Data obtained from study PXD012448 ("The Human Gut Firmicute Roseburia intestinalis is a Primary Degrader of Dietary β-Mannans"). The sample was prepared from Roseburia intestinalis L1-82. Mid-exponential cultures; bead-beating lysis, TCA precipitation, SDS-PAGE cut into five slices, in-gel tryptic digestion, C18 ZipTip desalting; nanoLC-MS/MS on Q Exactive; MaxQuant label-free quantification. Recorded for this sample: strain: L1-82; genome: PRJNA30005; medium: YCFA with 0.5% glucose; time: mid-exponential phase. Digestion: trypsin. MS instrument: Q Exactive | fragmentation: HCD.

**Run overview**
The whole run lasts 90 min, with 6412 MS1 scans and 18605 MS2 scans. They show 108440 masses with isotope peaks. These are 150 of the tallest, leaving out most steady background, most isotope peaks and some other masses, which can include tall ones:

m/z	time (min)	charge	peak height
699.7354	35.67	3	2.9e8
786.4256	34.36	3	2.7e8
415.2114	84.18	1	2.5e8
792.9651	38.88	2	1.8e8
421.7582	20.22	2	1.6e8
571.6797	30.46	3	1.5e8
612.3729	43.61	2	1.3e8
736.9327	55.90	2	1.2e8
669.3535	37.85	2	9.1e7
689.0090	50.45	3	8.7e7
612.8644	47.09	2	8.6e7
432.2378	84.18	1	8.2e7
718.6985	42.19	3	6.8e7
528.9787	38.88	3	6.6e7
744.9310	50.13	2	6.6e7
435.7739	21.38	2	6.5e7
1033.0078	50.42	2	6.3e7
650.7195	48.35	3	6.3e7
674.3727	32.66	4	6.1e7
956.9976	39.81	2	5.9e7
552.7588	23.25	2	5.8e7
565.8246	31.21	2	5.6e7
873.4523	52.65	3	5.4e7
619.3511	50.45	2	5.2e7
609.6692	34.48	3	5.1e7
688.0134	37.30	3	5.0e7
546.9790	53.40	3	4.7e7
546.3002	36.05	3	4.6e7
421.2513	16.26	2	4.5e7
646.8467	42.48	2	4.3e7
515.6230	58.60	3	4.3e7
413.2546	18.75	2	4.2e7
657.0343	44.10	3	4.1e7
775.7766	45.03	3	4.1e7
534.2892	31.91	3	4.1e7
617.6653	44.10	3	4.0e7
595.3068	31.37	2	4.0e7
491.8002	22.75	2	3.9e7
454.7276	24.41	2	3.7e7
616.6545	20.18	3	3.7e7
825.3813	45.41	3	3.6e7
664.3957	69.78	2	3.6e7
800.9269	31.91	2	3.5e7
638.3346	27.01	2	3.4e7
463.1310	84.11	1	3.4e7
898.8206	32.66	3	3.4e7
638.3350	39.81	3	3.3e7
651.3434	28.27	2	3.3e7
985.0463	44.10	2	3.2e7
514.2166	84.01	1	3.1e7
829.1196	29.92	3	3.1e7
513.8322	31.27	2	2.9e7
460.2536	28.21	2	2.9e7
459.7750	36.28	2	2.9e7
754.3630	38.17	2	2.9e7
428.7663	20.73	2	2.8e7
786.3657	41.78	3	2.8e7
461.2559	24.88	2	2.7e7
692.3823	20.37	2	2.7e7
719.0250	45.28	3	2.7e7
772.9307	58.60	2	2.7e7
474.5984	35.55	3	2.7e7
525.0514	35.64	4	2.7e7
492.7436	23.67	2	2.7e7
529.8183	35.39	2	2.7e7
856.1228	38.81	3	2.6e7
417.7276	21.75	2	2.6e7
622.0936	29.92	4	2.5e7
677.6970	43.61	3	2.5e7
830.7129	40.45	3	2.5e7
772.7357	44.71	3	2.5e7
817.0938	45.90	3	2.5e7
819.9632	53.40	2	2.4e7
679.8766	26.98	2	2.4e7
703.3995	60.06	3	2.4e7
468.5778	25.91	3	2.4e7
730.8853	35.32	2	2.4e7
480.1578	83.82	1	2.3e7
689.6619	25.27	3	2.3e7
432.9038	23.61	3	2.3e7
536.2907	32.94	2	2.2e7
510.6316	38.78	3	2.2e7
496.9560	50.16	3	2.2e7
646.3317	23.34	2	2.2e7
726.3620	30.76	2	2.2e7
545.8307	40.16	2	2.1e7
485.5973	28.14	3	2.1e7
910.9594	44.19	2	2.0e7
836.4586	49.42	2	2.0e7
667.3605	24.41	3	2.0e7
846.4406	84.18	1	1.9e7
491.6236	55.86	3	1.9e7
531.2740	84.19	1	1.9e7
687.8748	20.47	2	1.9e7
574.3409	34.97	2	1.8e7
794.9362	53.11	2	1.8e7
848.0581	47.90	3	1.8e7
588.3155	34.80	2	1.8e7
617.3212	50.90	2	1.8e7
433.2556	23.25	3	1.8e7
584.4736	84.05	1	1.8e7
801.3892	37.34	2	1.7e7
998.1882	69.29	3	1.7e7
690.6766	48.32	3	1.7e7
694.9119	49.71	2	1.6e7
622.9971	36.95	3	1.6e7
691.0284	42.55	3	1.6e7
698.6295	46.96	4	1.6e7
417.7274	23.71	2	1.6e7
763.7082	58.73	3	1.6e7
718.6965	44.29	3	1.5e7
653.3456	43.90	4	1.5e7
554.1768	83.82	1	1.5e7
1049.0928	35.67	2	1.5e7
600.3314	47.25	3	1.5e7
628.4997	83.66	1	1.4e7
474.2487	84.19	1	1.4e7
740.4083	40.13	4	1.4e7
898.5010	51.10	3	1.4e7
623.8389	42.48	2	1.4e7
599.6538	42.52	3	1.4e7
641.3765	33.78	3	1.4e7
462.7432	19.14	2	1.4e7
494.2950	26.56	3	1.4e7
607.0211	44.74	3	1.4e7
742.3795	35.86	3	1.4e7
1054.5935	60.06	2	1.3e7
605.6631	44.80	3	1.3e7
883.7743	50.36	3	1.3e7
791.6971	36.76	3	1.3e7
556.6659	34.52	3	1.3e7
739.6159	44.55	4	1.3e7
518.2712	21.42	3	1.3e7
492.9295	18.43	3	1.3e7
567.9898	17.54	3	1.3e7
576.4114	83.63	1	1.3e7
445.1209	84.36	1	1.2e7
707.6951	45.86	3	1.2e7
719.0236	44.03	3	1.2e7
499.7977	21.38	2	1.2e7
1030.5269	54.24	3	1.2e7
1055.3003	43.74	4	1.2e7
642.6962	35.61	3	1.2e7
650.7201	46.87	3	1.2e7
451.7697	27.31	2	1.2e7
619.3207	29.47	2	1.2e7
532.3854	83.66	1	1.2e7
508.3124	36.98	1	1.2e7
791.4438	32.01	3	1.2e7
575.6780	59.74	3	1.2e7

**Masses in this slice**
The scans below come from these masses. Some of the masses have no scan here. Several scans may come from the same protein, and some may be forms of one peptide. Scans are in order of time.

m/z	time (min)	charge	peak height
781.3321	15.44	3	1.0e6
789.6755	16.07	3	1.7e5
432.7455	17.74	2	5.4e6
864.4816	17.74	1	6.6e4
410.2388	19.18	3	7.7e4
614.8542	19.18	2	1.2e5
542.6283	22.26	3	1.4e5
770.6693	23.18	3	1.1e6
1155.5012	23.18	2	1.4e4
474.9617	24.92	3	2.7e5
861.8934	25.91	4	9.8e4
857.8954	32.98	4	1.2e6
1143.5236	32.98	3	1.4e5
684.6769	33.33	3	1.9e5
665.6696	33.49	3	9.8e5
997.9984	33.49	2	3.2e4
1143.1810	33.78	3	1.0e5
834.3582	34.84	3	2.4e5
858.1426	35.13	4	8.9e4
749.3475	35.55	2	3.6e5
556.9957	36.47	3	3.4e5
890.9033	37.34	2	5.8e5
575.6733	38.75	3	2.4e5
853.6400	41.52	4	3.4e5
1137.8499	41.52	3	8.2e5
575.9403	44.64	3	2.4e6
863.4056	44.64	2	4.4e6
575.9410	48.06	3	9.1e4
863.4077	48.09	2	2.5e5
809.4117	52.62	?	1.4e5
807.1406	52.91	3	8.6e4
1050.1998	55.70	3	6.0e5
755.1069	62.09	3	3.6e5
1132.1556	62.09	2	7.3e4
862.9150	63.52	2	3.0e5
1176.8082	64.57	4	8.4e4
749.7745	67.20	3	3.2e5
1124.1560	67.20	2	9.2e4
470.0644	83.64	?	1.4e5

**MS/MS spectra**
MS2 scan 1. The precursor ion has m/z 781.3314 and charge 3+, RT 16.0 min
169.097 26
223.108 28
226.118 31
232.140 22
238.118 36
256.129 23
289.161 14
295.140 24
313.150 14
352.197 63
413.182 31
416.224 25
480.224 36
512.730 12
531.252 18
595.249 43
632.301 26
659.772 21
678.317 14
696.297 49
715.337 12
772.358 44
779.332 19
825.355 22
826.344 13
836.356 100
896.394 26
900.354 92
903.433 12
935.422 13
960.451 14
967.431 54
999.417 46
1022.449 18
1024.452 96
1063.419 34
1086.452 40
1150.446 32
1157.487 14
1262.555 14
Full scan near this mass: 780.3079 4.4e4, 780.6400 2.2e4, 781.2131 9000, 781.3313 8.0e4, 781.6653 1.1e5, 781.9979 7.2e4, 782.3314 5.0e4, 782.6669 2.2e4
Marked peaks: y2 +GR (232.140) | y8 (900.354) | y9 +Y (1063.419) | y10 +S (1150.446) | y12++ +PA (659.772) | b3 +TLH (352.197) | b6 +PDN (678.317) | b7 +M(ox) (825.355) | b7++ (413.182) | b8 +A (896.394) | b9 +A (967.431) | b10 +G (1024.452) | b10++ (512.730) | b9-CH4SO (903.433) | b10-CH4SO (960.451) | b13-NH3 (1262.555) | internal PA (169.097) | internal AGP (226.118) | internal PAS-H2O (238.118) | internal PAS (256.129) | internal GPAS (313.150)
Peptide candidates:
* TLHPDNM(ox)AAGPASYGM(diox)TDTMGR [less likely]
* TLHPDNM(ox)AAGPASYGMTDTM(diox)GR [less likely]
Positional isomers that this scan does not fully resolve.
Protein: GGGtGRT protein (RIL182_01792, C7GFG3), if the peptide is right

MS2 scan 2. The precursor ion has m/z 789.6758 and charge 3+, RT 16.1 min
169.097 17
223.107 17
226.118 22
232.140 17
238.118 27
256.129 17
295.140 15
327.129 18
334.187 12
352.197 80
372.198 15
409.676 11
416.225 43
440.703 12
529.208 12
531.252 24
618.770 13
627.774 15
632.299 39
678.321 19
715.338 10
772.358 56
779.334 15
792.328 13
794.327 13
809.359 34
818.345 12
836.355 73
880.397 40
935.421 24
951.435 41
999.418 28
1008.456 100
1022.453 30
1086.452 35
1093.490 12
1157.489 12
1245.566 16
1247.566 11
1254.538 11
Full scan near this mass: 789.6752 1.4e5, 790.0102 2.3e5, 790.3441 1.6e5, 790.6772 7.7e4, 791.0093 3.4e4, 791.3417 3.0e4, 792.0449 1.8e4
Marked peaks: y2 +GR (232.140) | b3 +TLH (352.197) | b6 +PDN (678.321) | b7 +M (809.359) | b8 +A (880.397) | b8++ (440.703) | b9 +A (951.435) | b10 +G (1008.456) | b13++ +PAS (632.299) | y4-CH4SO (416.225) | y5-CH4SO (531.252) | y19-H2O++ (999.418) | b3-H2O (334.187) | b7-NH3 (792.328) | b13-H2O (1245.566) | internal PA (169.097) | internal AGP (226.118) | internal PAS-H2O (238.118) | internal PAS (256.129) | internal PDN (327.129) | internal PDNMA (529.208)
Peptide candidates:
* TLHPDNMAAGPASYGM(cam)TDTM(ox)GR [less likely]
* TLHPDNMAAGPASYGMTD(cam)TM(ox)GR [less likely]
Positional isomers that this scan does not fully resolve.
Protein: GGGtGRT protein (RIL182_01792, C7GFG3), if the peptide is right

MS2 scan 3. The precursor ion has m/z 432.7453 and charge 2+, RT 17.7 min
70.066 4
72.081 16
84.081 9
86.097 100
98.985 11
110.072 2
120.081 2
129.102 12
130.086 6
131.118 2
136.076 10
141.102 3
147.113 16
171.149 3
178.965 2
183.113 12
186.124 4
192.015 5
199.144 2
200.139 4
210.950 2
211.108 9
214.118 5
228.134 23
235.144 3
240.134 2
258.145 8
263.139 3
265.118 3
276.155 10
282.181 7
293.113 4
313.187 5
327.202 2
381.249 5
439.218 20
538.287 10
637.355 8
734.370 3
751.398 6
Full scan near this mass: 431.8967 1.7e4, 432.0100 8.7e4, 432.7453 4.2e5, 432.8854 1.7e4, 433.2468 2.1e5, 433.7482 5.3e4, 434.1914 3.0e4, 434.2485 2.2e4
Marked peaks: y1 +K (147.113) | y2 +E (276.155) | y3 +Y (439.218) | y4 +V (538.287) | y5 +V (637.355) | y6 +N (751.398) | b2 +LN (228.134) | b3 +V (327.202) | y1-H2O (129.102) | y1-NH3 (130.086) | y2-H2O (258.145) | y6-NH3 (734.370) | b2-NH3 (211.108) | a2 (200.139) | internal VV-CO (171.149) | internal NV-CO (186.124) | internal VV (199.144) | internal NV (214.118) | internal VY-CO (235.144) | internal VY (263.139) | internal YE-CO (265.118) | internal YE (293.113) | internal NVV (313.187) | imm V (72.081) | imm K-NH3 (84.081) | imm L/I (86.097) | imm Y (136.076)
Peptide candidates:
* LNVVYEK [almost certain]
Protein: GGGtGRT protein (RIL182_01792, C7GFG3)

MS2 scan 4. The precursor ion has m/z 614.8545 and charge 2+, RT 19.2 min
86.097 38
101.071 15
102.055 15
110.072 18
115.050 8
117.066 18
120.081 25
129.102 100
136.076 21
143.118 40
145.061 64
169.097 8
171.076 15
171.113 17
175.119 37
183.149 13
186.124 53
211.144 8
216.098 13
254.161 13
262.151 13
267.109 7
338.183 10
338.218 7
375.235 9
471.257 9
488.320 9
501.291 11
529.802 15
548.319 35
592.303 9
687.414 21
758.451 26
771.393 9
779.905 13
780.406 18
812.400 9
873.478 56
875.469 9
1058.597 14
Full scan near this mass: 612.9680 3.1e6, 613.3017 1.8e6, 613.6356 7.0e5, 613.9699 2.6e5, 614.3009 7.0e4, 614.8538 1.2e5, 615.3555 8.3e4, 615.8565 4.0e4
Marked peaks: y1 +R (175.119) | y2 +S (262.151) | y3 +I (375.235) | y4 +I (488.320) | y6 +AQ (687.414) | y7 +A (758.451) | y8 +D (873.478) | y9++ +K (501.291) | y10 +G (1058.597) | y10++ (529.802) | b2 +GL (171.113) | b5 +GKD (471.257) | b4-H2O (338.218) | a2 (143.118) | imm L/I (86.097) | imm Q (101.071)
Peptide candidates:
* GLGKDAAQIISR [almost certain]
Protein: GGGtGRT protein (RIL182_01792, C7GFG3)

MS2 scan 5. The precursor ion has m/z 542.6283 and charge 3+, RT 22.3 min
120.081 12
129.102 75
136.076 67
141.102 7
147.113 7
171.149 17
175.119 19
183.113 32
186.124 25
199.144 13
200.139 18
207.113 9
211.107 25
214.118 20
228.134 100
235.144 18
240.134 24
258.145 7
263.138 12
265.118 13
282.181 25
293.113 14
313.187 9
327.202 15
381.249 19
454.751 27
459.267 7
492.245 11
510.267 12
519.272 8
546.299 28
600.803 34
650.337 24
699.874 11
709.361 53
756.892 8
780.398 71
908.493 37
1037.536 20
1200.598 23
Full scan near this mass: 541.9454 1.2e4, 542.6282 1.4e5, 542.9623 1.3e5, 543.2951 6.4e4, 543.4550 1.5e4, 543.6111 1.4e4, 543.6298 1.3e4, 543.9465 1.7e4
Compared with scan 3, this peptide measures about 761.39 Da heavier. The peaks in common include scan 3's b2 and b3. Shifted by that mass: that scan's y1 to 908.493 (y8 here), y2 to 1037.536 (y9 here), y3 to 1200.598 (y10 here).
Marked peaks: y1 +R (175.119) | y4 +NGL (459.267) | y5 +S (546.299) | y6 +Y (709.361) | y7 +A (780.398) | y8 +K (908.493) | y8++ (454.751) | y9 +E (1037.536) | y9++ (519.272) | y10 +Y (1200.598) | y10++ (600.803) | y11++ +V (650.337) | y12++ +V (699.874) | y13++ +N (756.892) | b2 +LN (228.134) | b3 +V (327.202) | y9-H2O++ (510.267) | b2-NH3 (211.107) | a2 (200.139) | internal VV-CO (171.149) | internal NV-CO (186.124) | internal VV (199.144) | internal NV (214.118) | internal VY-CO (235.144) | internal EK-H2O (240.134) | internal EK (258.145) | internal VY (263.138) | internal YE-CO (265.118) | internal YE (293.113) | internal NVV (313.187) | internal YEKA (492.245) | imm Y (136.076)
Peptide candidates:
* LNVVYEKAYSNGLR [almost certain]
Protein: GGGtGRT protein (RIL182_01792, C7GFG3)

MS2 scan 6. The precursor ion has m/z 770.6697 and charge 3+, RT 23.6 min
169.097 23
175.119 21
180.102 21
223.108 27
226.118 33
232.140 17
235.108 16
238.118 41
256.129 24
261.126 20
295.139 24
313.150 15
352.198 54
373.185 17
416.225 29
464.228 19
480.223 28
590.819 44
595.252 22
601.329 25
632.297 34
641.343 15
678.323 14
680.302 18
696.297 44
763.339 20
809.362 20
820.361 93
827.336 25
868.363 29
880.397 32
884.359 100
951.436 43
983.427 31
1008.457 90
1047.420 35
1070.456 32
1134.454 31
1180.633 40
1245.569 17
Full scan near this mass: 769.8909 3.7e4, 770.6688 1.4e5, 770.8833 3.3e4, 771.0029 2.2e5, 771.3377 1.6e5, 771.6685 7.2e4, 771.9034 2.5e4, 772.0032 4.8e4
Marked peaks: y1 +R (175.119) | y2 +G (232.140) | y4 +TM(ox) (480.223) | y5 +D (595.252) | y6 +T (696.297) | y7 +M (827.336) | y8 +G (884.359) | y9 +Y (1047.420) | y10 +S (1134.454) | b3 +TLH (352.198) | b6 +PDN (678.323) | b7 +M (809.362) | b8 +A (880.397) | b9 +A (951.436) | b10 +G (1008.457) | b13++ +PAS (632.297) | y4-CH4SO (416.225) | y7-CH4SO (763.339) | y8-CH4SO (820.361) | y9-CH4SO (983.427) | y10-CH4SO (1070.456) | b13-H2O (1245.569) | internal PA (169.097) | internal AGP (226.118) | internal PAS-H2O (238.118) | internal PAS (256.129) | internal GPAS (313.150)
Peptide candidates:
* TLHPDNMAAGPASYGMTDTM(ox)GR [highly likely]
Protein: GGGtGRT protein (RIL182_01792, C7GFG3)

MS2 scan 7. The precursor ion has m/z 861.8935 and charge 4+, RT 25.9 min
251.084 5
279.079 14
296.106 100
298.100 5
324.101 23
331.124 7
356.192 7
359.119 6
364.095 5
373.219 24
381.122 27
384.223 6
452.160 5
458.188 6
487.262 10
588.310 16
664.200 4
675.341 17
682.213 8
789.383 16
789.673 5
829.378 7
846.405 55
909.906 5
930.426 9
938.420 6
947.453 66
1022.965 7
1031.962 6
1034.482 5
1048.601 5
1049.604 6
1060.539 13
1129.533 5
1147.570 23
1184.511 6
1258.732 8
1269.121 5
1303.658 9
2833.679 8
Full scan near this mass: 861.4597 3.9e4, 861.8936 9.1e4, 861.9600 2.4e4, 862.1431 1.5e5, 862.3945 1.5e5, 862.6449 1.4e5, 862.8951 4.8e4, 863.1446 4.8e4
Marked peaks: y3 +PTR (373.219) | y4 +N (487.262) | y5 +T (588.310) | y6 +S (675.341) | y7 +N (789.383) | y8 +G (846.405) | y9 +T (947.453) | y10 +I (1060.539) | y11 +S (1147.570) | y13 +GV (1303.658) | b2 +C(cam)Y (324.101) | b3 +G (381.122) | b4 +A (452.160) | b6 +DD (682.213) | y3-NH3 (356.192) | y8-NH3 (829.378) | y9-NH3 (930.426) | b6-H2O (664.200) | b22-NH3++ (1184.511) | a2 (296.106) | internal GADD (359.119) | internal DDVQ (458.188)
Peptide candidates:
* C(cam)YGADDVQEGVAIM(ox)HHENVGVSITGNSTNPTR [highly likely]
Protein: GGGtGRT protein (RIL182_01792, C7GFG3)

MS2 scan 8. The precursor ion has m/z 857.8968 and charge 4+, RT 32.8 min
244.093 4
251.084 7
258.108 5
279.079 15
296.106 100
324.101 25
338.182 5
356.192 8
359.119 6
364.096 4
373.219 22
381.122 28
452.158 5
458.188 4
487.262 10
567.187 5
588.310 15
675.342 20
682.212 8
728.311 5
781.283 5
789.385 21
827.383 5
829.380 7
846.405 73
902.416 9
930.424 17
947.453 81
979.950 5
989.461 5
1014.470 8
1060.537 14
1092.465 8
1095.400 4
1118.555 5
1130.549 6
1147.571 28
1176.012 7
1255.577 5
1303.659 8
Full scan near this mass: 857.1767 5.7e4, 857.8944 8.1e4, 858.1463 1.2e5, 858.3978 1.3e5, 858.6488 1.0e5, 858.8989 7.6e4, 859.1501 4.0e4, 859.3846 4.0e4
Compared with scan 7, this peptide measures about 15.99 Da lighter. Recurring here: that scan's y5, y6, y7, y8, y9, y10, y11 and y13.
Marked peaks: y3 +PTR (373.219) | y4 +N (487.262) | y5 +T (588.310) | y6 +S (675.342) | y7 +N (789.385) | y8 +G (846.405) | y9 +T (947.453) | y10 +I (1060.537) | y11 +S (1147.571) | y13 +GV (1303.659) | b2 +C(cam)Y (324.101) | b3 +G (381.122) | b4 +A (452.158) | b5 +D (567.187) | b6 +D (682.212) | b7 +V (781.283) | b10 +QEG (1095.400) | b20+++ (728.311) | y3-NH3 (356.192) | y8-NH3 (829.380) | y9-NH3 (930.424) | y11-NH3 (1130.549) | b22-H2O++ (1176.012) | a2 (296.106) | internal EN (244.093) | internal QE (258.108) | internal GADD (359.119) | internal DDVQ (458.188)
Peptide candidates:
* C(cam)YGADDVQEGVAIMHHENVGVSITGNSTNPTR [almost certain]
Protein: GGGtGRT protein (RIL182_01792, C7GFG3)

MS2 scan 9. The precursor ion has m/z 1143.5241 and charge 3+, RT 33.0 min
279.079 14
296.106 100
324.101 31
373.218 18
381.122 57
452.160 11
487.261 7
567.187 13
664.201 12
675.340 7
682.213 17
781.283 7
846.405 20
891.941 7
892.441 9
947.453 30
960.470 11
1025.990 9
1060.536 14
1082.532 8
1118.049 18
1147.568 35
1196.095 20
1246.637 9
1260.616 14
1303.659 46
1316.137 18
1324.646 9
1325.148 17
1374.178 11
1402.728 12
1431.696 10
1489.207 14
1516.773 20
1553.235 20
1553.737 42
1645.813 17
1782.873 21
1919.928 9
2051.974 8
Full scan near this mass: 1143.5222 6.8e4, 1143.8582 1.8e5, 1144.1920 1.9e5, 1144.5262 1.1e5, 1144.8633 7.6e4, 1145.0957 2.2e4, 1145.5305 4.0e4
Same neutral mass as scan 8, in a different charge state and at about the same time. Shared peaks include scan 8's y3, y4, y6, y8, y9, y10, y11 and y13.
Marked peaks: y3 +PTR (373.218) | y4 +N (487.261) | y6 +ST (675.340) | y8 +GN (846.405) | y9 +T (947.453) | y10 +I (1060.536) | y11 +S (1147.568) | y12 +V (1246.637) | y13 +G (1303.659) | y14 +V (1402.728) | y15 +N (1516.773) | y16 +E (1645.813) | y17 +H (1782.873) | y17++ (891.941) | y18 +H (1919.928) | y18++ (960.470) | y19++ +M (1025.990) | y20++ +I (1082.532) | y21++ +A (1118.049) | y23++ +GV (1196.095) | y24++ +E (1260.616) | y25++ +Q (1324.646) | y26++ +V (1374.178) | y27++ +D (1431.696) | y28++ +D (1489.207) | y30++ +GA (1553.235) | b2 +C(cam)Y (324.101) | b3 +G (381.122) | b4 +A (452.160) | b5 +D (567.187) | b6 +D (682.213) | b7 +V (781.283) | y25-NH3++ (1316.137) | b6-H2O (664.201) | a2 (296.106) | y17++ M+1 (892.441) | y25++ M+1 (1325.148) | y30++ M+1 (1553.737)
Peptide candidates:
* C(cam)YGADDVQEGVAIMHHENVGVSITGNSTNPTR [almost certain]
Protein: GGGtGRT protein (RIL182_01792, C7GFG3)

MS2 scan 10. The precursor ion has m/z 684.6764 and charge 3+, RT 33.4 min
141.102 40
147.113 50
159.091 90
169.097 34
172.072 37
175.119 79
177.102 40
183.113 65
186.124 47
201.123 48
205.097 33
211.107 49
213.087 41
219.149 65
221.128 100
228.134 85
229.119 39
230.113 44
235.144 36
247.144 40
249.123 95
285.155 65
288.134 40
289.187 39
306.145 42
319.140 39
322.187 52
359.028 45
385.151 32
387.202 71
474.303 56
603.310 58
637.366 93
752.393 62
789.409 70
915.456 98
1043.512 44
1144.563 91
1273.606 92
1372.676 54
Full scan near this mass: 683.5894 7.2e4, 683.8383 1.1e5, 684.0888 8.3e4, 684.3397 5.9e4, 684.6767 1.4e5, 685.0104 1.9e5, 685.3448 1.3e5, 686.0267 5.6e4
Marked peaks: y1 +K (147.113) | y3 +AA (289.187) | y4 +K(cam) (474.303) | y5 +Y (637.366) | y6 +D (752.393) | y7 +Y (915.456) | y8 +Q (1043.512) | y9 +T (1144.563) | y10 +E (1273.606) | y11 +V (1372.676) | b2 +IN (228.134) | b3 +G (285.155) | y2-NH3 (201.123) | b2-NH3 (211.107) | internal NG (172.072) | internal GF-CO (177.102) | internal GF (205.097) | internal FV-CO (219.149) | internal FT-CO (221.128) | internal VE (229.119) | internal TQ (230.113) | internal FV (247.144) | internal FT (249.123) | internal GFT-H2O (288.134) | internal GFT (306.145) | internal NGF (319.140)
Peptide candidates:
* INGFTFVETQYDYK(cam)AAK [highly likely]
Protein: GGGtGRT protein (RIL182_01792, C7GFG3)

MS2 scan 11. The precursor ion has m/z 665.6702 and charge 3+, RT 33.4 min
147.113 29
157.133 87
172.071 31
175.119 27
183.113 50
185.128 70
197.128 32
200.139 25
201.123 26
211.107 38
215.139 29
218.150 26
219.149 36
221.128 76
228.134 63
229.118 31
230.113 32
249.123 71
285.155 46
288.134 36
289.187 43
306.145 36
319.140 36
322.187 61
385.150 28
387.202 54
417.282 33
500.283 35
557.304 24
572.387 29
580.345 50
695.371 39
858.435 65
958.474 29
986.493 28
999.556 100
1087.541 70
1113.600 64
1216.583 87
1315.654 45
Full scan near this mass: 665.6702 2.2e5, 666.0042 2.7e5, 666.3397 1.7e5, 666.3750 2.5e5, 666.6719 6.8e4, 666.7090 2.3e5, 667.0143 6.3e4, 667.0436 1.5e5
Against scan 10, the neutral mass is about 57.02 Da lighter. Shared peaks include scan 10's b2, b3, y1 and y3. Shifted by that mass: scan 10's y4 to 417.282, y5 to 580.345, y6 to 695.371, y7 to 858.435, y8 to 986.493.
Marked peaks: y1 +K (147.113) | y2 +A (218.150) | y3 +A (289.187) | y4 +K (417.282) | y5 +Y (580.345) | y6 +D (695.371) | y7 +Y (858.435) | y8 +Q (986.493) | y9 +T (1087.541) | y10 +E (1216.583) | y11 +V (1315.654) | b2 +IN (228.134) | b3 +G (285.155) | y2-NH3 (201.123) | b2-NH3 (211.107) | a2 (200.139) | internal GFT-H2O (288.134) | internal GFT (306.145) | internal NGF (319.140)
Peptide candidates:
* INGFTFVETQYDYKAAK [almost certain]
Protein: GGGtGRT protein (RIL182_01792, C7GFG3)

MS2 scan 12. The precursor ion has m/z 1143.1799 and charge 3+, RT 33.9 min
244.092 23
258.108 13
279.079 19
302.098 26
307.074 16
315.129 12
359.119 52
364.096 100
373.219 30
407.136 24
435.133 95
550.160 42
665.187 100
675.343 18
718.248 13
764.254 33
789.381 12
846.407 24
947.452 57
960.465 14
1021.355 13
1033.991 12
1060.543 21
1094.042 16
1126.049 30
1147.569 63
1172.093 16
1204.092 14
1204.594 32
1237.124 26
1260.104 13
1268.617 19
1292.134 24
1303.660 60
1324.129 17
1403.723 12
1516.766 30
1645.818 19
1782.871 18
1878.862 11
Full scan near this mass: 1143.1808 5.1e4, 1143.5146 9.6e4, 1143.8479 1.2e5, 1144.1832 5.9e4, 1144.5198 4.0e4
Against scan 7, the neutral mass is about 17.03 Da lighter. Shared peaks include that scan's y3, y6, y7, y8, y9, y10, y11 and y13. Shifted by that mass: that scan's b2 to 307.074, b3 to 364.096, b4 to 435.133, b6 to 665.187.
Marked peaks: y3 +PTR (373.219) | y6 +STN (675.343) | y7 +N (789.381) | y8 +G (846.407) | y9 +T (947.452) | y10 +I (1060.543) | y11 +S (1147.569) | y13 +GV (1303.660) | y15 +NV (1516.766) | y16 +E (1645.818) | y17 +H (1782.871) | y18++ +H (960.465) | y19++ +M(ox) (1033.991) | y21++ +AI (1126.049) | y23++ +GV (1204.092) | y24++ +E (1268.617) | b2 +C(pyrocam)Y (307.074) | b3 +G (364.096) | b4 +A (435.133) | b5 +D (550.160) | b6 +D (665.187) | b7 +V (764.254) | b9 +QE (1021.355) | y21-CH4SO++ (1094.042) | y23-CH4SO++ (1172.093) | y24-NH3++ (1260.104) | y25-NH3++ (1324.129) | a2 (279.079) | a4 (407.136) | internal EN (244.092) | internal QE (258.108) | internal ADD (302.098) | internal QEG (315.129) | internal GADD (359.119) | y23++ M+1 (1204.594)
Peptide candidates:
* C(pyrocam)YGADDVQEGVAIM(ox)HHENVGVSITGNSTNPTR [more likely than not]
Protein: GGGtGRT protein (RIL182_01792, C7GFG3), if the peptide is right

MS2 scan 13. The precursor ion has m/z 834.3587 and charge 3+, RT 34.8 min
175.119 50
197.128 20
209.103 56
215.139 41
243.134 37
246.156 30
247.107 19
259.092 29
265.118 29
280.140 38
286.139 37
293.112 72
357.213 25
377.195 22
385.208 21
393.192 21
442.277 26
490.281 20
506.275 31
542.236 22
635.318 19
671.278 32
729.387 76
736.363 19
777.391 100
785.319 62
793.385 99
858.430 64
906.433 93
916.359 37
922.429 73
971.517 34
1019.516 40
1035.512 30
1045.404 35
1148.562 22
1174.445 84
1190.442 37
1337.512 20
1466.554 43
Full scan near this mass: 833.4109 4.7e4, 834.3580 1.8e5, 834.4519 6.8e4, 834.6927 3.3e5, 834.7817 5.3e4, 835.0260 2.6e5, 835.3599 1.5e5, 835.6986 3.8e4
Marked peaks: y1 +R (175.119) | y2 +A (246.156) | y3 +M(ox) (393.192) | y4 +L (506.275) | y5 +E (635.318) | y6 +T (736.363) | y7 +G (793.385) | y8 +E (922.429) | y9 +I (1035.512) | b2 +AH (209.103) | b3 +A (280.140) | b5 +FD (542.236) | b6 +E (671.278) | b7 +N (785.319) | b8 +M (916.359) | b9 +E (1045.404) | b10 +E (1174.445) | b11 +Y (1337.512) | b12 +E (1466.554) | y4-CH4SO (442.277) | y7-CH4SO (729.387) | y8-CH4SO (858.430) | y9-CH4SO (971.517) | internal EI-CO (215.139) | internal EI (243.134) | internal EE (259.092) | internal EY-CO (265.118) | internal EY (293.112)
Peptide candidates:
* AHAFDENMEEYEIEGTELM(ox)AR [almost certain]
Protein: Peptide deformylase (def, C7GGL1)

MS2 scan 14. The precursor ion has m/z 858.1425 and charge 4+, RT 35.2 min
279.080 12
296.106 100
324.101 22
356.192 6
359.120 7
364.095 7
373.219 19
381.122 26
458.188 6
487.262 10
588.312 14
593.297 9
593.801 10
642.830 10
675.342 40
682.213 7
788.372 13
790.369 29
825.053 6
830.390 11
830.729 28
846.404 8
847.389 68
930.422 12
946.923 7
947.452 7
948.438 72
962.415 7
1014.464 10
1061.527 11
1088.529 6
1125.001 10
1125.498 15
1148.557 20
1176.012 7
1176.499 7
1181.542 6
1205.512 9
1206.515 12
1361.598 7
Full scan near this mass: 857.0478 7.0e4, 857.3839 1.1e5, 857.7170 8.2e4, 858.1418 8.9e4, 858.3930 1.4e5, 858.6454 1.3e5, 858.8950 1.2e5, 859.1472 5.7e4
Against scan 8, the neutral mass is about 0.98 Da heavier. Recurring here: scan 8's b2, b3, b6, y3, y4, y5 and y6. Moved by the same mass: scan 8's y7 to 790.369, y8 to 847.389, y9 to 948.438, y10 to 1061.527, y11 to 1148.557.
Marked peaks: y3 +PTR (373.219) | y4 +N (487.262) | y5 +T (588.312) | y6 +S (675.342) | y7 +N(deam) (790.369) | y8 +G (847.389) | y9 +T (948.438) | y10 +I (1061.527) | y11 +S (1148.557) | b2 +C(cam)Y (324.101) | b3 +G (381.122) | b6 +ADD (682.213) | y3-NH3 (356.192) | y9-H2O (930.422) | b22-H2O++ (1176.012) | b22-NH3++ (1176.499) | a2 (296.106) | internal GADD (359.120) | internal DDVQ (458.188)
Peptide candidates:
* C(cam)YGADDVQEGVAIMHHENVGVSITGN(deam)STNPTR [highly likely]
Protein: GGGtGRT protein (RIL182_01792, C7GFG3)

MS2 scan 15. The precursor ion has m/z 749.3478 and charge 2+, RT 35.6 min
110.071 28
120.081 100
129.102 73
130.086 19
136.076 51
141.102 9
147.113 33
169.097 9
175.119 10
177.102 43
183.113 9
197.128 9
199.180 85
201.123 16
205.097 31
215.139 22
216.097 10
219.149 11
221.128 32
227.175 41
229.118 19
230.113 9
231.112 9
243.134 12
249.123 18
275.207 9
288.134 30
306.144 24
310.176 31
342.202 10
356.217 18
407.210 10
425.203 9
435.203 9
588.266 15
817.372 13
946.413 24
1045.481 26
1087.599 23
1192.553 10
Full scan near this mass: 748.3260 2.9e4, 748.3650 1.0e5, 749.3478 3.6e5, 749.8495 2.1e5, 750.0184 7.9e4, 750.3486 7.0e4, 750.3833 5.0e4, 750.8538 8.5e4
Marked peaks: y1 +K (147.113) | y2 +Y (310.176) | y3 +D (425.203) | y4 +Y (588.266) | y6 +TQ (817.372) | y7 +E (946.413) | y8 +V (1045.481) | y9 +F (1192.553) | b2 +GF (205.097) | b3 +T (306.144) | y1-H2O (129.102) | y1-NH3 (130.086) | b3-H2O (288.134) | b4-H2O (435.203) | a2 (177.102) | internal VE-CO (201.123) | internal FT-CO (221.128) | internal VE (229.118) | internal TQ (230.113) | internal FT-H2O (231.112) | internal FT (249.123) | imm F (120.081) | imm Y (136.076)
Peptide candidates:
* GFTFVETQYDYK [almost certain]
Protein: GGGtGRT protein (RIL182_01792, C7GFG3)

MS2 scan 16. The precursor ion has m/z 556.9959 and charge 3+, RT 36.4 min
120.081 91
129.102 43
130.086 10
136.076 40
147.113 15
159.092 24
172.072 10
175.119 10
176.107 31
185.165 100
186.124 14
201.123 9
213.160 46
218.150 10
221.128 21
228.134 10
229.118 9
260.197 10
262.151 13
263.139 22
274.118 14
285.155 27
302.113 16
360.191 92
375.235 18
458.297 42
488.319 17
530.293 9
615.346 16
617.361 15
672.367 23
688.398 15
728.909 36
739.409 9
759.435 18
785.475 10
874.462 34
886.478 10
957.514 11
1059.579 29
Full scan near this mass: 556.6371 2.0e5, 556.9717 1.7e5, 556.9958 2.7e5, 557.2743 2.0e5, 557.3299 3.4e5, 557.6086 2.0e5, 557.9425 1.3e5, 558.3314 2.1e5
Against scan 4, this peptide measures about 440.27 Da heavier. Recurring here: that scan's y1, y2, y3 and y4.
Marked peaks: y1 +R (175.119) | y2 +S (262.151) | y3 +I (375.235) | y4 +I (488.319) | y5 +Q(deam) (617.361) | y6 +A (688.398) | y7 +A (759.435) | y8 +D (874.462) | y10 +GK (1059.579) | y10++ (530.293) | y12++ +GL (615.346) | y13++ +N (672.367) | y14++ +L (728.909) | b2 +VI (213.160) | b15-NH3++ (739.409) | a2 (185.165) | internal NG (172.072) | internal GK (186.124) | internal IS (201.123) | internal LN (228.134) | internal LNG (285.155)
Peptide candidates:
* VILNGLGKDAAQ(deam)IISR [almost certain]
Protein: GGGtGRT protein (RIL182_01792, C7GFG3)

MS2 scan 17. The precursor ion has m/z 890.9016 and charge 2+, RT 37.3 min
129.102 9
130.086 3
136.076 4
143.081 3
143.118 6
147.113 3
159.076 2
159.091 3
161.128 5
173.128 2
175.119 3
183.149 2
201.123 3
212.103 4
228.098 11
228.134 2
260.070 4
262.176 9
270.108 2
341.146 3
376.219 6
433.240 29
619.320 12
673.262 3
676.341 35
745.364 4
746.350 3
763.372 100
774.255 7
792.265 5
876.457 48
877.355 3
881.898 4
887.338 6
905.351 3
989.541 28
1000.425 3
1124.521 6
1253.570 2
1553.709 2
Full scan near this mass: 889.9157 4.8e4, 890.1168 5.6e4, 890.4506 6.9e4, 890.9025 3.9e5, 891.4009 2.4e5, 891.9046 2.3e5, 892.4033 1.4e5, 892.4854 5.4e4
Marked peaks: no assignments
Peptide candidates: unknown

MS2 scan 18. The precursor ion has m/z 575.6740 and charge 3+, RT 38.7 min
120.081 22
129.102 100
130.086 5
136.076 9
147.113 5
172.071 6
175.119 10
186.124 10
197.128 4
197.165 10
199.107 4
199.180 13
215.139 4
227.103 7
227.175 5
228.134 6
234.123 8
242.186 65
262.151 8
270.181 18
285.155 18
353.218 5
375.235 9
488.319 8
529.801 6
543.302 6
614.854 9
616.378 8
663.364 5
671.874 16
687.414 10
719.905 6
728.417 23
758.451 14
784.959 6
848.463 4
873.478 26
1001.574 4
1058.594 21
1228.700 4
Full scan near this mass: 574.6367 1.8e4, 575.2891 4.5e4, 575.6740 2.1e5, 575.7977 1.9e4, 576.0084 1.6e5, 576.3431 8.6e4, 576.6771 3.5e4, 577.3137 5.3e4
Against scan 16, this peptide measures about 56.03 Da heavier. Shared peaks include that scan's y1, y2, y3 and y4.
Marked peaks: y1 +R (175.119) | y2 +S (262.151) | y3 +I (375.235) | y4 +I (488.319) | y5 +Q (616.378) | y6 +A (687.414) | y7 +A (758.451) | y8 +D (873.478) | y9 +K (1001.574) | y10 +G (1058.594) | y10++ (529.801) | y12 +GL (1228.700) | y12++ (614.854) | y13++ +N (671.874) | y14++ +L (728.417) | y15++ +I (784.959) | b2 +(cam)-VI (270.181) | y13-NH3++ (663.364) | y14-NH3++ (719.905) | a1 (129.102) | a2 (242.186) | internal NG (172.071) | internal GK (186.124) | internal IL-CO (199.180) | internal IL (227.175) | internal LN (228.134) | internal LNG (285.155)
Peptide candidates:
* (cam)-VILNGLGKDAAQIISR [more likely than not]
Protein: GGGtGRT protein (RIL182_01792, C7GFG3), if the peptide is right

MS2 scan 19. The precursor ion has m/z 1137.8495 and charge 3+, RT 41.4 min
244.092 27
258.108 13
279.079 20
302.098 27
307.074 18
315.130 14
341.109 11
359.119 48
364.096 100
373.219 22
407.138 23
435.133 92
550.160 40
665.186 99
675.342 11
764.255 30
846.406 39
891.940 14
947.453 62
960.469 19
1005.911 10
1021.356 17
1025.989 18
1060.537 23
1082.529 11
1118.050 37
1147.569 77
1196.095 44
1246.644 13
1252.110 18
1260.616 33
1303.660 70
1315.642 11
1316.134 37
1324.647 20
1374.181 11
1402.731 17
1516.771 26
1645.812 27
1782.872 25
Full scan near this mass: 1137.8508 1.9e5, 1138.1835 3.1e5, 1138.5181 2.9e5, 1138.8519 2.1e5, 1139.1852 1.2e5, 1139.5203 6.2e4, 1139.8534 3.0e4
Compared with scan 9, this peptide measures about 17.02 Da lighter. The peaks in common include scan 9's y18++, y19++, y20++, y21++, y23++, y24++, y25++ and y26++. Moved by the same mass: scan 9's b2 to 307.074, b3 to 364.096, b4 to 435.133, b5 to 550.160, b6 to 665.186.
Marked peaks: y3 +PTR (373.219) | y6 +STN (675.342) | y8 +GN (846.406) | y9 +T (947.453) | y10 +I (1060.537) | y11 +S (1147.569) | y12 +V (1246.644) | y13 +G (1303.660) | y14 +V (1402.731) | y15 +N (1516.771) | y16 +E (1645.812) | y17 +H (1782.872) | y17++ (891.940) | y18++ +H (960.469) | y19++ +M (1025.989) | y20++ +I (1082.529) | y21++ +A (1118.050) | y23++ +GV (1196.095) | y24++ +E (1260.616) | y25++ +Q (1324.647) | y26++ +V (1374.181) | b2 +C(pyrocam)Y (307.074) | b3 +G (364.096) | b4 +A (435.133) | b5 +D (550.160) | b6 +D (665.186) | b7 +V (764.255) | b9 +QE (1021.356) | y24-NH3++ (1252.110) | y25-H2O++ (1315.642) | y25-NH3++ (1316.134) | a2 (279.079) | a4 (407.138) | internal EN (244.092) | internal QE (258.108) | internal ADD (302.098) | internal QEG (315.130) | internal GADD (359.119)
Peptide candidates:
* C(pyrocam)YGADDVQEGVAIMHHENVGVSITGNSTNPTR [more likely than not]
Protein: GGGtGRT protein (RIL182_01792, C7GFG3), if the peptide is right

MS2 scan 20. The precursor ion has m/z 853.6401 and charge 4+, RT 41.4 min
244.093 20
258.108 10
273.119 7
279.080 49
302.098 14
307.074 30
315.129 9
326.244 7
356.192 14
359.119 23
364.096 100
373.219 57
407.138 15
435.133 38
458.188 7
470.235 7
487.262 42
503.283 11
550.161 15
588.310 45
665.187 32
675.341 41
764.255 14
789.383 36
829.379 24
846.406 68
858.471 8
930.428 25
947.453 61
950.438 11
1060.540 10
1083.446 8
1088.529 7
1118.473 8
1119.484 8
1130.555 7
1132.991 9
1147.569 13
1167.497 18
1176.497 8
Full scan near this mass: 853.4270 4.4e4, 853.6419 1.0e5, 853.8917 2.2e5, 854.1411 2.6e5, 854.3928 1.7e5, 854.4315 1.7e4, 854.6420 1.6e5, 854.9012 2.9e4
Relative to scan 9, this peptide measures about 17.02 Da lighter. The peaks in common include scan 9's y3, y4, y6, y8, y9, y10 and y11. Shifted by that mass: that scan's b2 to 307.074, b3 to 364.096, b4 to 435.133, b5 to 550.161, b6 to 665.187.
Marked peaks: y3 +PTR (373.219) | y4 +N (487.262) | y5 +T (588.310) | y6 +S (675.341) | y7 +N (789.383) | y8 +G (846.406) | y9 +T (947.453) | y10 +I (1060.540) | y11 +S (1147.569) | b2 +C(pyrocam)Y (307.074) | b3 +G (364.096) | b4 +A (435.133) | b5 +D (550.161) | b6 +D (665.187) | b7 +V (764.255) | b20++ (1083.446) | b21++ +V (1132.991) | b22++ +S (1176.497) | y3-NH3 (356.192) | y4-NH3 (470.235) | y8-NH3 (829.379) | y9-NH3 (930.428) | b22-H2O++ (1167.497) | a2 (279.080) | a4 (407.138) | internal EN (244.093) | internal QE (258.108) | internal TGN (273.119) | internal ADD (302.098) | internal QEG (315.129) | internal GADD (359.119) | internal DDVQ (458.188)
Peptide candidates:
* C(pyrocam)YGADDVQEGVAIMHHENVGVSITGNSTNPTR [more likely than not]
Protein: GGGtGRT protein (RIL182_01792, C7GFG3), if the peptide is right

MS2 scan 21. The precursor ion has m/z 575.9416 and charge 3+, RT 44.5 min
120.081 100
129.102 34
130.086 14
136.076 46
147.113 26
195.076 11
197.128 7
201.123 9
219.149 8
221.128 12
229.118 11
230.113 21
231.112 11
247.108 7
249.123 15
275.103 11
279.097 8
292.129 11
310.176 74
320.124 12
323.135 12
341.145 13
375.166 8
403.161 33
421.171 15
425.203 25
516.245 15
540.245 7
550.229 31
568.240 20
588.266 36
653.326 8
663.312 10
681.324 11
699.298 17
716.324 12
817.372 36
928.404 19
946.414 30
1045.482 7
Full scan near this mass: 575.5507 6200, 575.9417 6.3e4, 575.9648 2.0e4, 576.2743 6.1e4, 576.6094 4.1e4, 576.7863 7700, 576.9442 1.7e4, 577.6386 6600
Compared with scan 15, this peptide measures about 228.12 Da heavier. The peaks in common include scan 15's y1, y2, y3, y4, y6, y7 and y8.
Marked peaks: y1 +K (147.113) | y2 +Y (310.176) | y3 +D (425.203) | y4 +Y (588.266) | y5 +Q (716.324) | y6 +T (817.372) | y7 +E (946.414) | y8 +V (1045.482) | b2 +IN(deam) (229.118) | b6 (681.324) | y1-H2O (129.102) | y1-NH3 (130.086) | y5-NH3 (699.298) | y7-H2O (928.404) | b5-H2O (516.245) | b6-H2O (663.312) | a2 (201.123) | a6 (653.326) | internal FT-CO (221.128) | internal TQ (230.113) | internal FT-H2O (231.112) | internal FT (249.123) | internal YD (279.097) | internal QY (292.129) | internal N(deam)GF (320.124) | internal N(deam)GFT (421.171) | imm F (120.081) | imm Y (136.076)
Peptide candidates:
* IN(deam)GFTFVETQYDYK [almost certain]
Protein: GGGtGRT protein (RIL182_01792, C7GFG3)

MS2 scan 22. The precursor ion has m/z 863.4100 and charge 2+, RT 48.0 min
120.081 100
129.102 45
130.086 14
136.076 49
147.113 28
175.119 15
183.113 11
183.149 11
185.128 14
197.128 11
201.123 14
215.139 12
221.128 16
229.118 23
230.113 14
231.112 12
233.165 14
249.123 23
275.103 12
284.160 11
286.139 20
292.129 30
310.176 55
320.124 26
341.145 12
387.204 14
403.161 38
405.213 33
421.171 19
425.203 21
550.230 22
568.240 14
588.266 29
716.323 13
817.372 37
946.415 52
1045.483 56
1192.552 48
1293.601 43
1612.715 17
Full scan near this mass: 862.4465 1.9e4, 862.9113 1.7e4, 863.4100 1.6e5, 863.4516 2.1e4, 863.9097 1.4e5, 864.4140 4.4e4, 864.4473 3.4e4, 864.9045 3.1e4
The same neutral mass as scan 21, at another charge, but 4 min later. The peaks in common include that scan's y1, y2, y3, y4, y5, y6, y7 and y8.
Marked peaks: y1 +K (147.113) | y2 +Y (310.176) | y3 +D (425.203) | y4 +Y (588.266) | y5 +Q (716.323) | y6 +T (817.372) | y7 +E (946.415) | y8 +V (1045.483) | y9 +F (1192.552) | y10 +T (1293.601) | y13 +N(deam)GF (1612.715) | b2 +IN(deam) (229.118) | b3 +G (286.139) | y1-H2O (129.102) | y1-NH3 (130.086) | a2 (201.123) | internal FT-CO (221.128) | internal TQ (230.113) | internal FT-H2O (231.112) | internal FT (249.123) | internal QY (292.129) | internal N(deam)GF (320.124) | internal N(deam)GFT (421.171) | imm F (120.081) | imm Y (136.076)
Peptide candidates:
* IN(deam)GFTFVETQYDYK [almost certain]
Protein: GGGtGRT protein (RIL182_01792, C7GFG3)

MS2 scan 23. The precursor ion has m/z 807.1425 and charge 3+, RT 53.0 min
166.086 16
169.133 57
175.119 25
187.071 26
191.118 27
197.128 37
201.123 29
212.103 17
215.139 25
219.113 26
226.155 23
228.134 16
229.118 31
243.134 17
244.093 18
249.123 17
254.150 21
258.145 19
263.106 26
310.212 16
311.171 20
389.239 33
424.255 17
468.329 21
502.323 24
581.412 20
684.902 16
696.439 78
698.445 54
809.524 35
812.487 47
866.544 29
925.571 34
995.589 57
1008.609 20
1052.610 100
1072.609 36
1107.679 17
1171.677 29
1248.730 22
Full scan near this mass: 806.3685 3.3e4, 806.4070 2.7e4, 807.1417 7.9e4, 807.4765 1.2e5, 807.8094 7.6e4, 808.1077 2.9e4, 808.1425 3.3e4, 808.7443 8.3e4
Marked peaks: y3 +LEK (389.239) | y4 +I (502.323) | y6 +PV (698.445) | y7 +N (812.487) | y8 +I (925.571) | y9 +M(ox) (1072.609) | y10 +V (1171.677) | b4 (468.329) | b5 +I (581.412) | b6 +D (696.439) | b7 +I (809.524) | b8 +G (866.544) | b9 +E (995.589) | b10 +G (1052.610) | b12 +PV (1248.730) | y2-H2O (258.145) | y9-CH4SO (1008.609) | y10-CH4SO (1107.679) | b4-NH3++ (226.155) | internal PV-CO (169.133) | internal GE (187.071) | internal PV (197.128) | internal ID-CO (201.123) | internal NP (212.103) | internal LE-CO (215.139) | internal IN (228.134) | internal ID (229.118) | internal LE (243.134) | internal GEG (244.093) | internal GPV (254.150) | internal PVI (310.212) | internal NPV (311.171) | internal INPV (424.255)
Peptide candidates:
* RIVVIDIGEGPVVM(ox)INPVILEK [almost certain]
Protein: Peptide deformylase (def, C7GGL1)

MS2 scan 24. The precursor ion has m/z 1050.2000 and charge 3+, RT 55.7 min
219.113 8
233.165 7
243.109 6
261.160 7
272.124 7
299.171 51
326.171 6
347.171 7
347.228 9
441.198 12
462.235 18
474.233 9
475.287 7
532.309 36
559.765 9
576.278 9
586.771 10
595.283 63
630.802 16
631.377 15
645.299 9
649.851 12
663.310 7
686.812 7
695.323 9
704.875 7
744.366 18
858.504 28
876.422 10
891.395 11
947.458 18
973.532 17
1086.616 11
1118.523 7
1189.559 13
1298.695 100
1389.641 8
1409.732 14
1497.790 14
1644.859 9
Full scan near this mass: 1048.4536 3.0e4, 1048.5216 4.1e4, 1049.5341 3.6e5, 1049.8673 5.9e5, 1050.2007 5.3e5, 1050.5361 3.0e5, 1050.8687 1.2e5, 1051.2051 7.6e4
Marked peaks: no assignments
Peptide candidates: unassigned

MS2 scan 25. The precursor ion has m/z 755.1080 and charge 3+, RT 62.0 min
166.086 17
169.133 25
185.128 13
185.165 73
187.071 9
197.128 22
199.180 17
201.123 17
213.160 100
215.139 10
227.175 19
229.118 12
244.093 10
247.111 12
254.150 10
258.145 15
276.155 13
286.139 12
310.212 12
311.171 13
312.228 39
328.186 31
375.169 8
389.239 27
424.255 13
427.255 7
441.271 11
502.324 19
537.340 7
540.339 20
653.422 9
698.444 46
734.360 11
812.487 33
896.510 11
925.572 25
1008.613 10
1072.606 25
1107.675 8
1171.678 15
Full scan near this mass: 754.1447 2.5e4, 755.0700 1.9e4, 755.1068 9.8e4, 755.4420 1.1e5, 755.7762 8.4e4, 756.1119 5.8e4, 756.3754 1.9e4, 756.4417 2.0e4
Compared with scan 23, the neutral mass is about 156.10 Da lighter. Recurring here: scan 23's y3, y4, y6, y7, y8, y9 and y10. Shifted by that mass: scan 23's b4 to 312.228 (b3 here), b6 to 540.339 (b5 here), b7 to 653.422 (b6 here), b10 to 896.510 (b9 here).
Marked peaks: y2 +EK (276.155) | y3 +L (389.239) | y4 +I (502.324) | y6 +PV (698.444) | y7 +N (812.487) | y8 +I (925.572) | y9 +M(ox) (1072.606) | y10 +V (1171.678) | b2 +IV (213.160) | b3 +V (312.228) | b5 +ID (540.339) | b6 +I (653.422) | b9 +GEG (896.510) | y2-H2O (258.145) | y9-CH4SO (1008.613) | y10-CH4SO (1107.675) | a2 (185.165) | internal PV-CO (169.133) | internal GE (187.071) | internal PV (197.128) | internal IL-CO (199.180) | internal ID-CO (201.123) | internal IL (227.175) | internal ID (229.118) | internal GEG (244.093) | internal VM(ox) (247.111) | internal GPV (254.150) | internal DIG (286.139) | internal PVI (310.212) | internal NPV (311.171) | internal VID (328.186) | internal M(ox)IN (375.169) | internal INPV (424.255) | internal VVID (427.255) | internal VIDI (441.271)
Peptide candidates:
* IVVIDIGEGPVVM(ox)INPVILEK [almost certain]
Protein: Peptide deformylase (def, C7GGL1)

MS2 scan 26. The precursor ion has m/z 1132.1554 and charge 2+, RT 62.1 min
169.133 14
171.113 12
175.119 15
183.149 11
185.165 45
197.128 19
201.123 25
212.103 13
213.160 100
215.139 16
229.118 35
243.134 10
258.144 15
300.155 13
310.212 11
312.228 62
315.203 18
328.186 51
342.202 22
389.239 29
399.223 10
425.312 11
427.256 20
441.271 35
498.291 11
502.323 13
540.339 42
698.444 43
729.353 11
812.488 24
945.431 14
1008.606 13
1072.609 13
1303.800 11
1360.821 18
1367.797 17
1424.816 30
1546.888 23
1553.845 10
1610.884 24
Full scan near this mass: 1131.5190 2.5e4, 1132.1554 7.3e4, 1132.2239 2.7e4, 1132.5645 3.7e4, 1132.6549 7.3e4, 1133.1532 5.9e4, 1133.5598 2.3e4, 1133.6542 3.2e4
The same neutral mass as scan 25, in a different charge state and at about the same time. Recurring here: that scan's b2, b3, b5, y3, y4, y6, y7 and y9.
Marked peaks: y3 +LEK (389.239) | y4 +I (502.323) | y6 +PV (698.444) | y7 +N (812.488) | y9 +M(ox)I (1072.609) | y12 +PVV (1367.797) | y13 +G (1424.816) | y15 +GE (1610.884) | b2 +IV (213.160) | b3 +V (312.228) | b4 +I (425.312) | b5 +D (540.339) | y2-H2O (258.144) | y9-CH4SO (1008.606) | y12-CH4SO (1303.800) | y13-CH4SO (1360.821) | y15-CH4SO (1546.888) | a2 (185.165) | internal PV-CO (169.133) | internal IG (171.113) | internal PV (197.128) | internal ID-CO (201.123) | internal NP (212.103) | internal LE-CO (215.139) | internal ID (229.118) | internal LE (243.134) | internal IGE (300.155) | internal PVI (310.212) | internal VID (328.186) | internal IDI (342.202) | internal IDIG (399.223) | internal VVID (427.256) | internal VIDI (441.271)
Peptide candidates:
* IVVIDIGEGPVVM(ox)INPVILEK [almost certain]
Protein: Peptide deformylase (def, C7GGL1)

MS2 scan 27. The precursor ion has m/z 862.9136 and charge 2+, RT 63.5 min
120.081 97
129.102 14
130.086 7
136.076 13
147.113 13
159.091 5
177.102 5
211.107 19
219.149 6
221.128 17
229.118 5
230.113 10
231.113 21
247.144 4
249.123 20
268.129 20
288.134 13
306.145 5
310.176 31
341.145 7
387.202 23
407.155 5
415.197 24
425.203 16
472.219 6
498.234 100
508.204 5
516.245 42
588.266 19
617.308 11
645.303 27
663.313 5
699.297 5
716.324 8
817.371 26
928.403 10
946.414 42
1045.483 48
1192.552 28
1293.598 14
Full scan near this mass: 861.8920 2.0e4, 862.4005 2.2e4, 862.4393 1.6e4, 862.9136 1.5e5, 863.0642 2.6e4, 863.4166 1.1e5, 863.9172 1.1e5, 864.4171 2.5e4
Compared with scan 21, the neutral mass is about 0.99 Da lighter. Shared peaks include scan 21's y1, y2, y3, y4, y5, y6, y7 and y8.
Marked peaks: y1 +K (147.113) | y2 +Y (310.176) | y3 +D (425.203) | y4 +Y (588.266) | y5 +Q (716.324) | y6 +T (817.371) | y7 +E (946.414) | y8 +V (1045.483) | y9 +F (1192.552) | y10 +T (1293.598) | y1-H2O (129.102) | y1-NH3 (130.086) | y5-NH3 (699.297) | y7-H2O (928.403) | b2-NH3 (211.107) | b3-NH3 (268.129) | b4-NH3 (415.197) | b5-NH3 (516.245) | b6-NH3 (663.313) | internal FV-CO (219.149) | internal FT-CO (221.128) | internal VE (229.118) | internal TQ (230.113) | internal FT-H2O (231.113) | internal FV (247.144) | internal FT (249.123) | internal GFT-H2O (288.134) | internal GFT (306.145) | internal QYD (407.155) | internal TQYD (508.204) | imm F (120.081) | imm Y (136.076)
Peptide candidates:
* INGFTFVETQYDYK [almost certain]
Protein: GGGtGRT protein (RIL182_01792, C7GFG3)

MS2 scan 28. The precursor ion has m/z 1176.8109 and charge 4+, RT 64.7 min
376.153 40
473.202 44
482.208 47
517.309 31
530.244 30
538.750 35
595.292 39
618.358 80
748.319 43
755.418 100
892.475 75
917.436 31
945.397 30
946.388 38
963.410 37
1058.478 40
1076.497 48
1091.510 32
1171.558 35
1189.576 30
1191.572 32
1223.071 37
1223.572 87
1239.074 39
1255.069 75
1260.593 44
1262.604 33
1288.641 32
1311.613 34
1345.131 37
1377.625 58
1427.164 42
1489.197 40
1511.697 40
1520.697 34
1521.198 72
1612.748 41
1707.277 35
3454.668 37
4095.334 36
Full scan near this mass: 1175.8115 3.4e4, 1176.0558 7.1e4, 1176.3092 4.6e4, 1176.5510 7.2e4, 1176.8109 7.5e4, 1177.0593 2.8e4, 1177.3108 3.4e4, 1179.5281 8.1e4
Marked peaks: no assignments
Peptide candidates: unassigned

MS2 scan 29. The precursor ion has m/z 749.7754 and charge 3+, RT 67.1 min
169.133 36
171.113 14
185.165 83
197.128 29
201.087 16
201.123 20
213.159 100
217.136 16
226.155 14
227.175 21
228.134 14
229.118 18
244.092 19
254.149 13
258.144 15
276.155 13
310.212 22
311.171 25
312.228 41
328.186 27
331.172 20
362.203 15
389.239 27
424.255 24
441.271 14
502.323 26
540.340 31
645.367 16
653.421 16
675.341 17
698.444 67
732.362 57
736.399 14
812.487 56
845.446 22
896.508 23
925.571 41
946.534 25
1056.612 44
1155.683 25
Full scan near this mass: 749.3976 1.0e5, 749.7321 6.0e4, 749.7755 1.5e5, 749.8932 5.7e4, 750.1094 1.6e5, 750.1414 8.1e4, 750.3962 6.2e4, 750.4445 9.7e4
Relative to scan 26, the neutral mass is about 15.99 Da lighter. Recurring here: that scan's b2, b3, b5, y3, y4, y6 and y7. Shifted by that mass: that scan's y9 to 1056.612.
Marked peaks: y2 +EK (276.155) | y3 +L (389.239) | y4 +I (502.323) | y6 +PV (698.444) | y7 +N (812.487) | y8 +I (925.571) | y9 +M (1056.612) | y10 +V (1155.683) | b2 +IV (213.159) | b3 +V (312.228) | b5 +ID (540.340) | b6 +I (653.421) | b9 +GEG (896.508) | y2-H2O (258.144) | a2 (185.165) | internal PV-CO (169.133) | internal IG (171.113) | internal PV (197.128) | internal ID-CO (201.123) | internal IL (227.175) | internal IN (228.134) | internal ID (229.118) | internal GEG (244.092) | internal GPV (254.149) | internal PVI (310.212) | internal NPV (311.171) | internal VID (328.186) | internal INPV (424.255) | internal VIDI (441.271)
Peptide candidates:
* IVVIDIGEGPVVMINPVILEK [almost certain]
Protein: Peptide deformylase (def, C7GGL1)

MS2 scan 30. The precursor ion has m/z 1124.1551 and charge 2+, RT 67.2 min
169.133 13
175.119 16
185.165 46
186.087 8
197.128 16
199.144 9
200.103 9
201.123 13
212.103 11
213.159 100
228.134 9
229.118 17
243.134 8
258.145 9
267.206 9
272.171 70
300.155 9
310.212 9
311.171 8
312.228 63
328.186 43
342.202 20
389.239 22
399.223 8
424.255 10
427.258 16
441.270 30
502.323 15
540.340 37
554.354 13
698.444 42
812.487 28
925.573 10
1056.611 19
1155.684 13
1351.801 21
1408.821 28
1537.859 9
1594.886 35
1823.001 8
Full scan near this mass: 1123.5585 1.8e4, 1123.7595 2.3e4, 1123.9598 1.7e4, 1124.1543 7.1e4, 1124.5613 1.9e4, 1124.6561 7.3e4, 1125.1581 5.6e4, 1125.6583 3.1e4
The same neutral mass as scan 29, at another charge and at about the same time. Shared peaks include that scan's b5, y3, y4, y6, y7, y8, y9 and y10.
Marked peaks: y3 +LEK (389.239) | y4 +I (502.323) | y6 +PV (698.444) | y7 +N (812.487) | y8 +I (925.573) | y9 +M (1056.611) | y10 +V (1155.684) | y12 +PV (1351.801) | y13 +G (1408.821) | y14 +E (1537.859) | y15 +G (1594.886) | y17 +DI (1823.001) | b2 +IV (213.159) | b3 +V (312.228) | b5 +ID (540.340) | y2-H2O (258.145) | a2 (185.165) | internal PV-CO (169.133) | internal PV (197.128) | internal VV (199.144) | internal ID-CO (201.123) | internal NP (212.103) | internal IN (228.134) | internal ID (229.118) | internal LE (243.134) | internal IGE (300.155) | internal PVI (310.212) | internal NPV (311.171) | internal VID (328.186) | internal IDI (342.202) | internal IDIG (399.223) | internal INPV (424.255) | internal VVID (427.258) | internal VIDI (441.270)
Peptide candidates:
* IVVIDIGEGPVVMINPVILEK [almost certain]
Protein: Peptide deformylase (def, C7GGL1)

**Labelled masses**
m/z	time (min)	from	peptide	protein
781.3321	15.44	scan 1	TLHPDNM(ox)AAGPASYGM(diox)TDTMGR (only a guess)	GGGtGRT protein (C7GFG3), if the peptide is right
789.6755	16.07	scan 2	TLHPDNMAAGPASYGM(cam)TDTM(ox)GR (only a guess)	GGGtGRT protein (C7GFG3), if the peptide is right
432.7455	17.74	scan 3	LNVVYEK	GGGtGRT protein (C7GFG3)
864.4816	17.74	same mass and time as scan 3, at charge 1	LNVVYEK	GGGtGRT protein (C7GFG3)
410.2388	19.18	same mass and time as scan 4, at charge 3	GLGKDAAQIISR	GGGtGRT protein (C7GFG3)
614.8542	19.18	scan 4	GLGKDAAQIISR	GGGtGRT protein (C7GFG3)
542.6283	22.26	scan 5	LNVVYEKAYSNGLR	GGGtGRT protein (C7GFG3)
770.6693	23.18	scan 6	TLHPDNMAAGPASYGMTDTM(ox)GR	GGGtGRT protein (C7GFG3)
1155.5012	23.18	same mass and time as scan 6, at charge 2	TLHPDNMAAGPASYGMTDTM(ox)GR	GGGtGRT protein (C7GFG3)
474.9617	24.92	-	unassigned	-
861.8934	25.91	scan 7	C(cam)YGADDVQEGVAIM(ox)HHENVGVSITGNSTNPTR	GGGtGRT protein (C7GFG3)
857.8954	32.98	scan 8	C(cam)YGADDVQEGVAIMHHENVGVSITGNSTNPTR	GGGtGRT protein (C7GFG3)
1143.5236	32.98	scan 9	C(cam)YGADDVQEGVAIMHHENVGVSITGNSTNPTR	GGGtGRT protein (C7GFG3)
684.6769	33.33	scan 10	INGFTFVETQYDYK(cam)AAK	GGGtGRT protein (C7GFG3)
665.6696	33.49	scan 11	INGFTFVETQYDYKAAK	GGGtGRT protein (C7GFG3)
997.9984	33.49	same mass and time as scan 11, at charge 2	INGFTFVETQYDYKAAK	GGGtGRT protein (C7GFG3)
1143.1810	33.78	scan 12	C(pyrocam)YGADDVQEGVAIM(ox)HHENVGVSITGNSTNPTR (uncertain)	GGGtGRT protein (C7GFG3), if the peptide is right
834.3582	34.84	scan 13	AHAFDENMEEYEIEGTELM(ox)AR	def
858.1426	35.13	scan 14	C(cam)YGADDVQEGVAIMHHENVGVSITGN(deam)STNPTR	GGGtGRT protein (C7GFG3)
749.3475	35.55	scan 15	GFTFVETQYDYK	GGGtGRT protein (C7GFG3)
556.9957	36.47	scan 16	VILNGLGKDAAQ(deam)IISR	GGGtGRT protein (C7GFG3)
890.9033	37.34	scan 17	unassigned	-
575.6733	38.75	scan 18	(cam)-VILNGLGKDAAQIISR (uncertain)	GGGtGRT protein (C7GFG3), if the peptide is right
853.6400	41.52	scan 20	C(pyrocam)YGADDVQEGVAIMHHENVGVSITGNSTNPTR (uncertain)	GGGtGRT protein (C7GFG3), if the peptide is right
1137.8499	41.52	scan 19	C(pyrocam)YGADDVQEGVAIMHHENVGVSITGNSTNPTR (uncertain)	GGGtGRT protein (C7GFG3), if the peptide is right
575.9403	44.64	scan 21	IN(deam)GFTFVETQYDYK	GGGtGRT protein (C7GFG3)
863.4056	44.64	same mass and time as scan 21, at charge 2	IN(deam)GFTFVETQYDYK	GGGtGRT protein (C7GFG3)
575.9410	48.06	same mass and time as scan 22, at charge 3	IN(deam)GFTFVETQYDYK	GGGtGRT protein (C7GFG3)
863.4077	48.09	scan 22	IN(deam)GFTFVETQYDYK	GGGtGRT protein (C7GFG3)
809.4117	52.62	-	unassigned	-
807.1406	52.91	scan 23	RIVVIDIGEGPVVM(ox)INPVILEK	def
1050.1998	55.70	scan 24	unassigned	-
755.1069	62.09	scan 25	IVVIDIGEGPVVM(ox)INPVILEK	def
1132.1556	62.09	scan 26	IVVIDIGEGPVVM(ox)INPVILEK	def
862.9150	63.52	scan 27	INGFTFVETQYDYK	GGGtGRT protein (C7GFG3)
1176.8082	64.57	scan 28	unassigned	-
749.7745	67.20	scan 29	IVVIDIGEGPVVMINPVILEK	def
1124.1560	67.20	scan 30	IVVIDIGEGPVVMINPVILEK	def
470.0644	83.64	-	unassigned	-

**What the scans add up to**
- Scans 3, 4, 5, 6, 7, 8, 9, 10, 11, 14, 15, 16, 21, 22 and 27: 9 peptides of GGGtGRT protein (RIL182_01792, C7GFG3). These scans cover residues 151-197, 202-233 and 265-286 of its 336 residues. Scans 1, 2, 12, 18, 19 and 20 may belong here too.
- Scans 13, 23, 25, 26, 29 and 30: 3 peptides of Peptide deformylase (def, C7GGL1). These scans cover residues 62-83 and 111-131 of its 163 residues.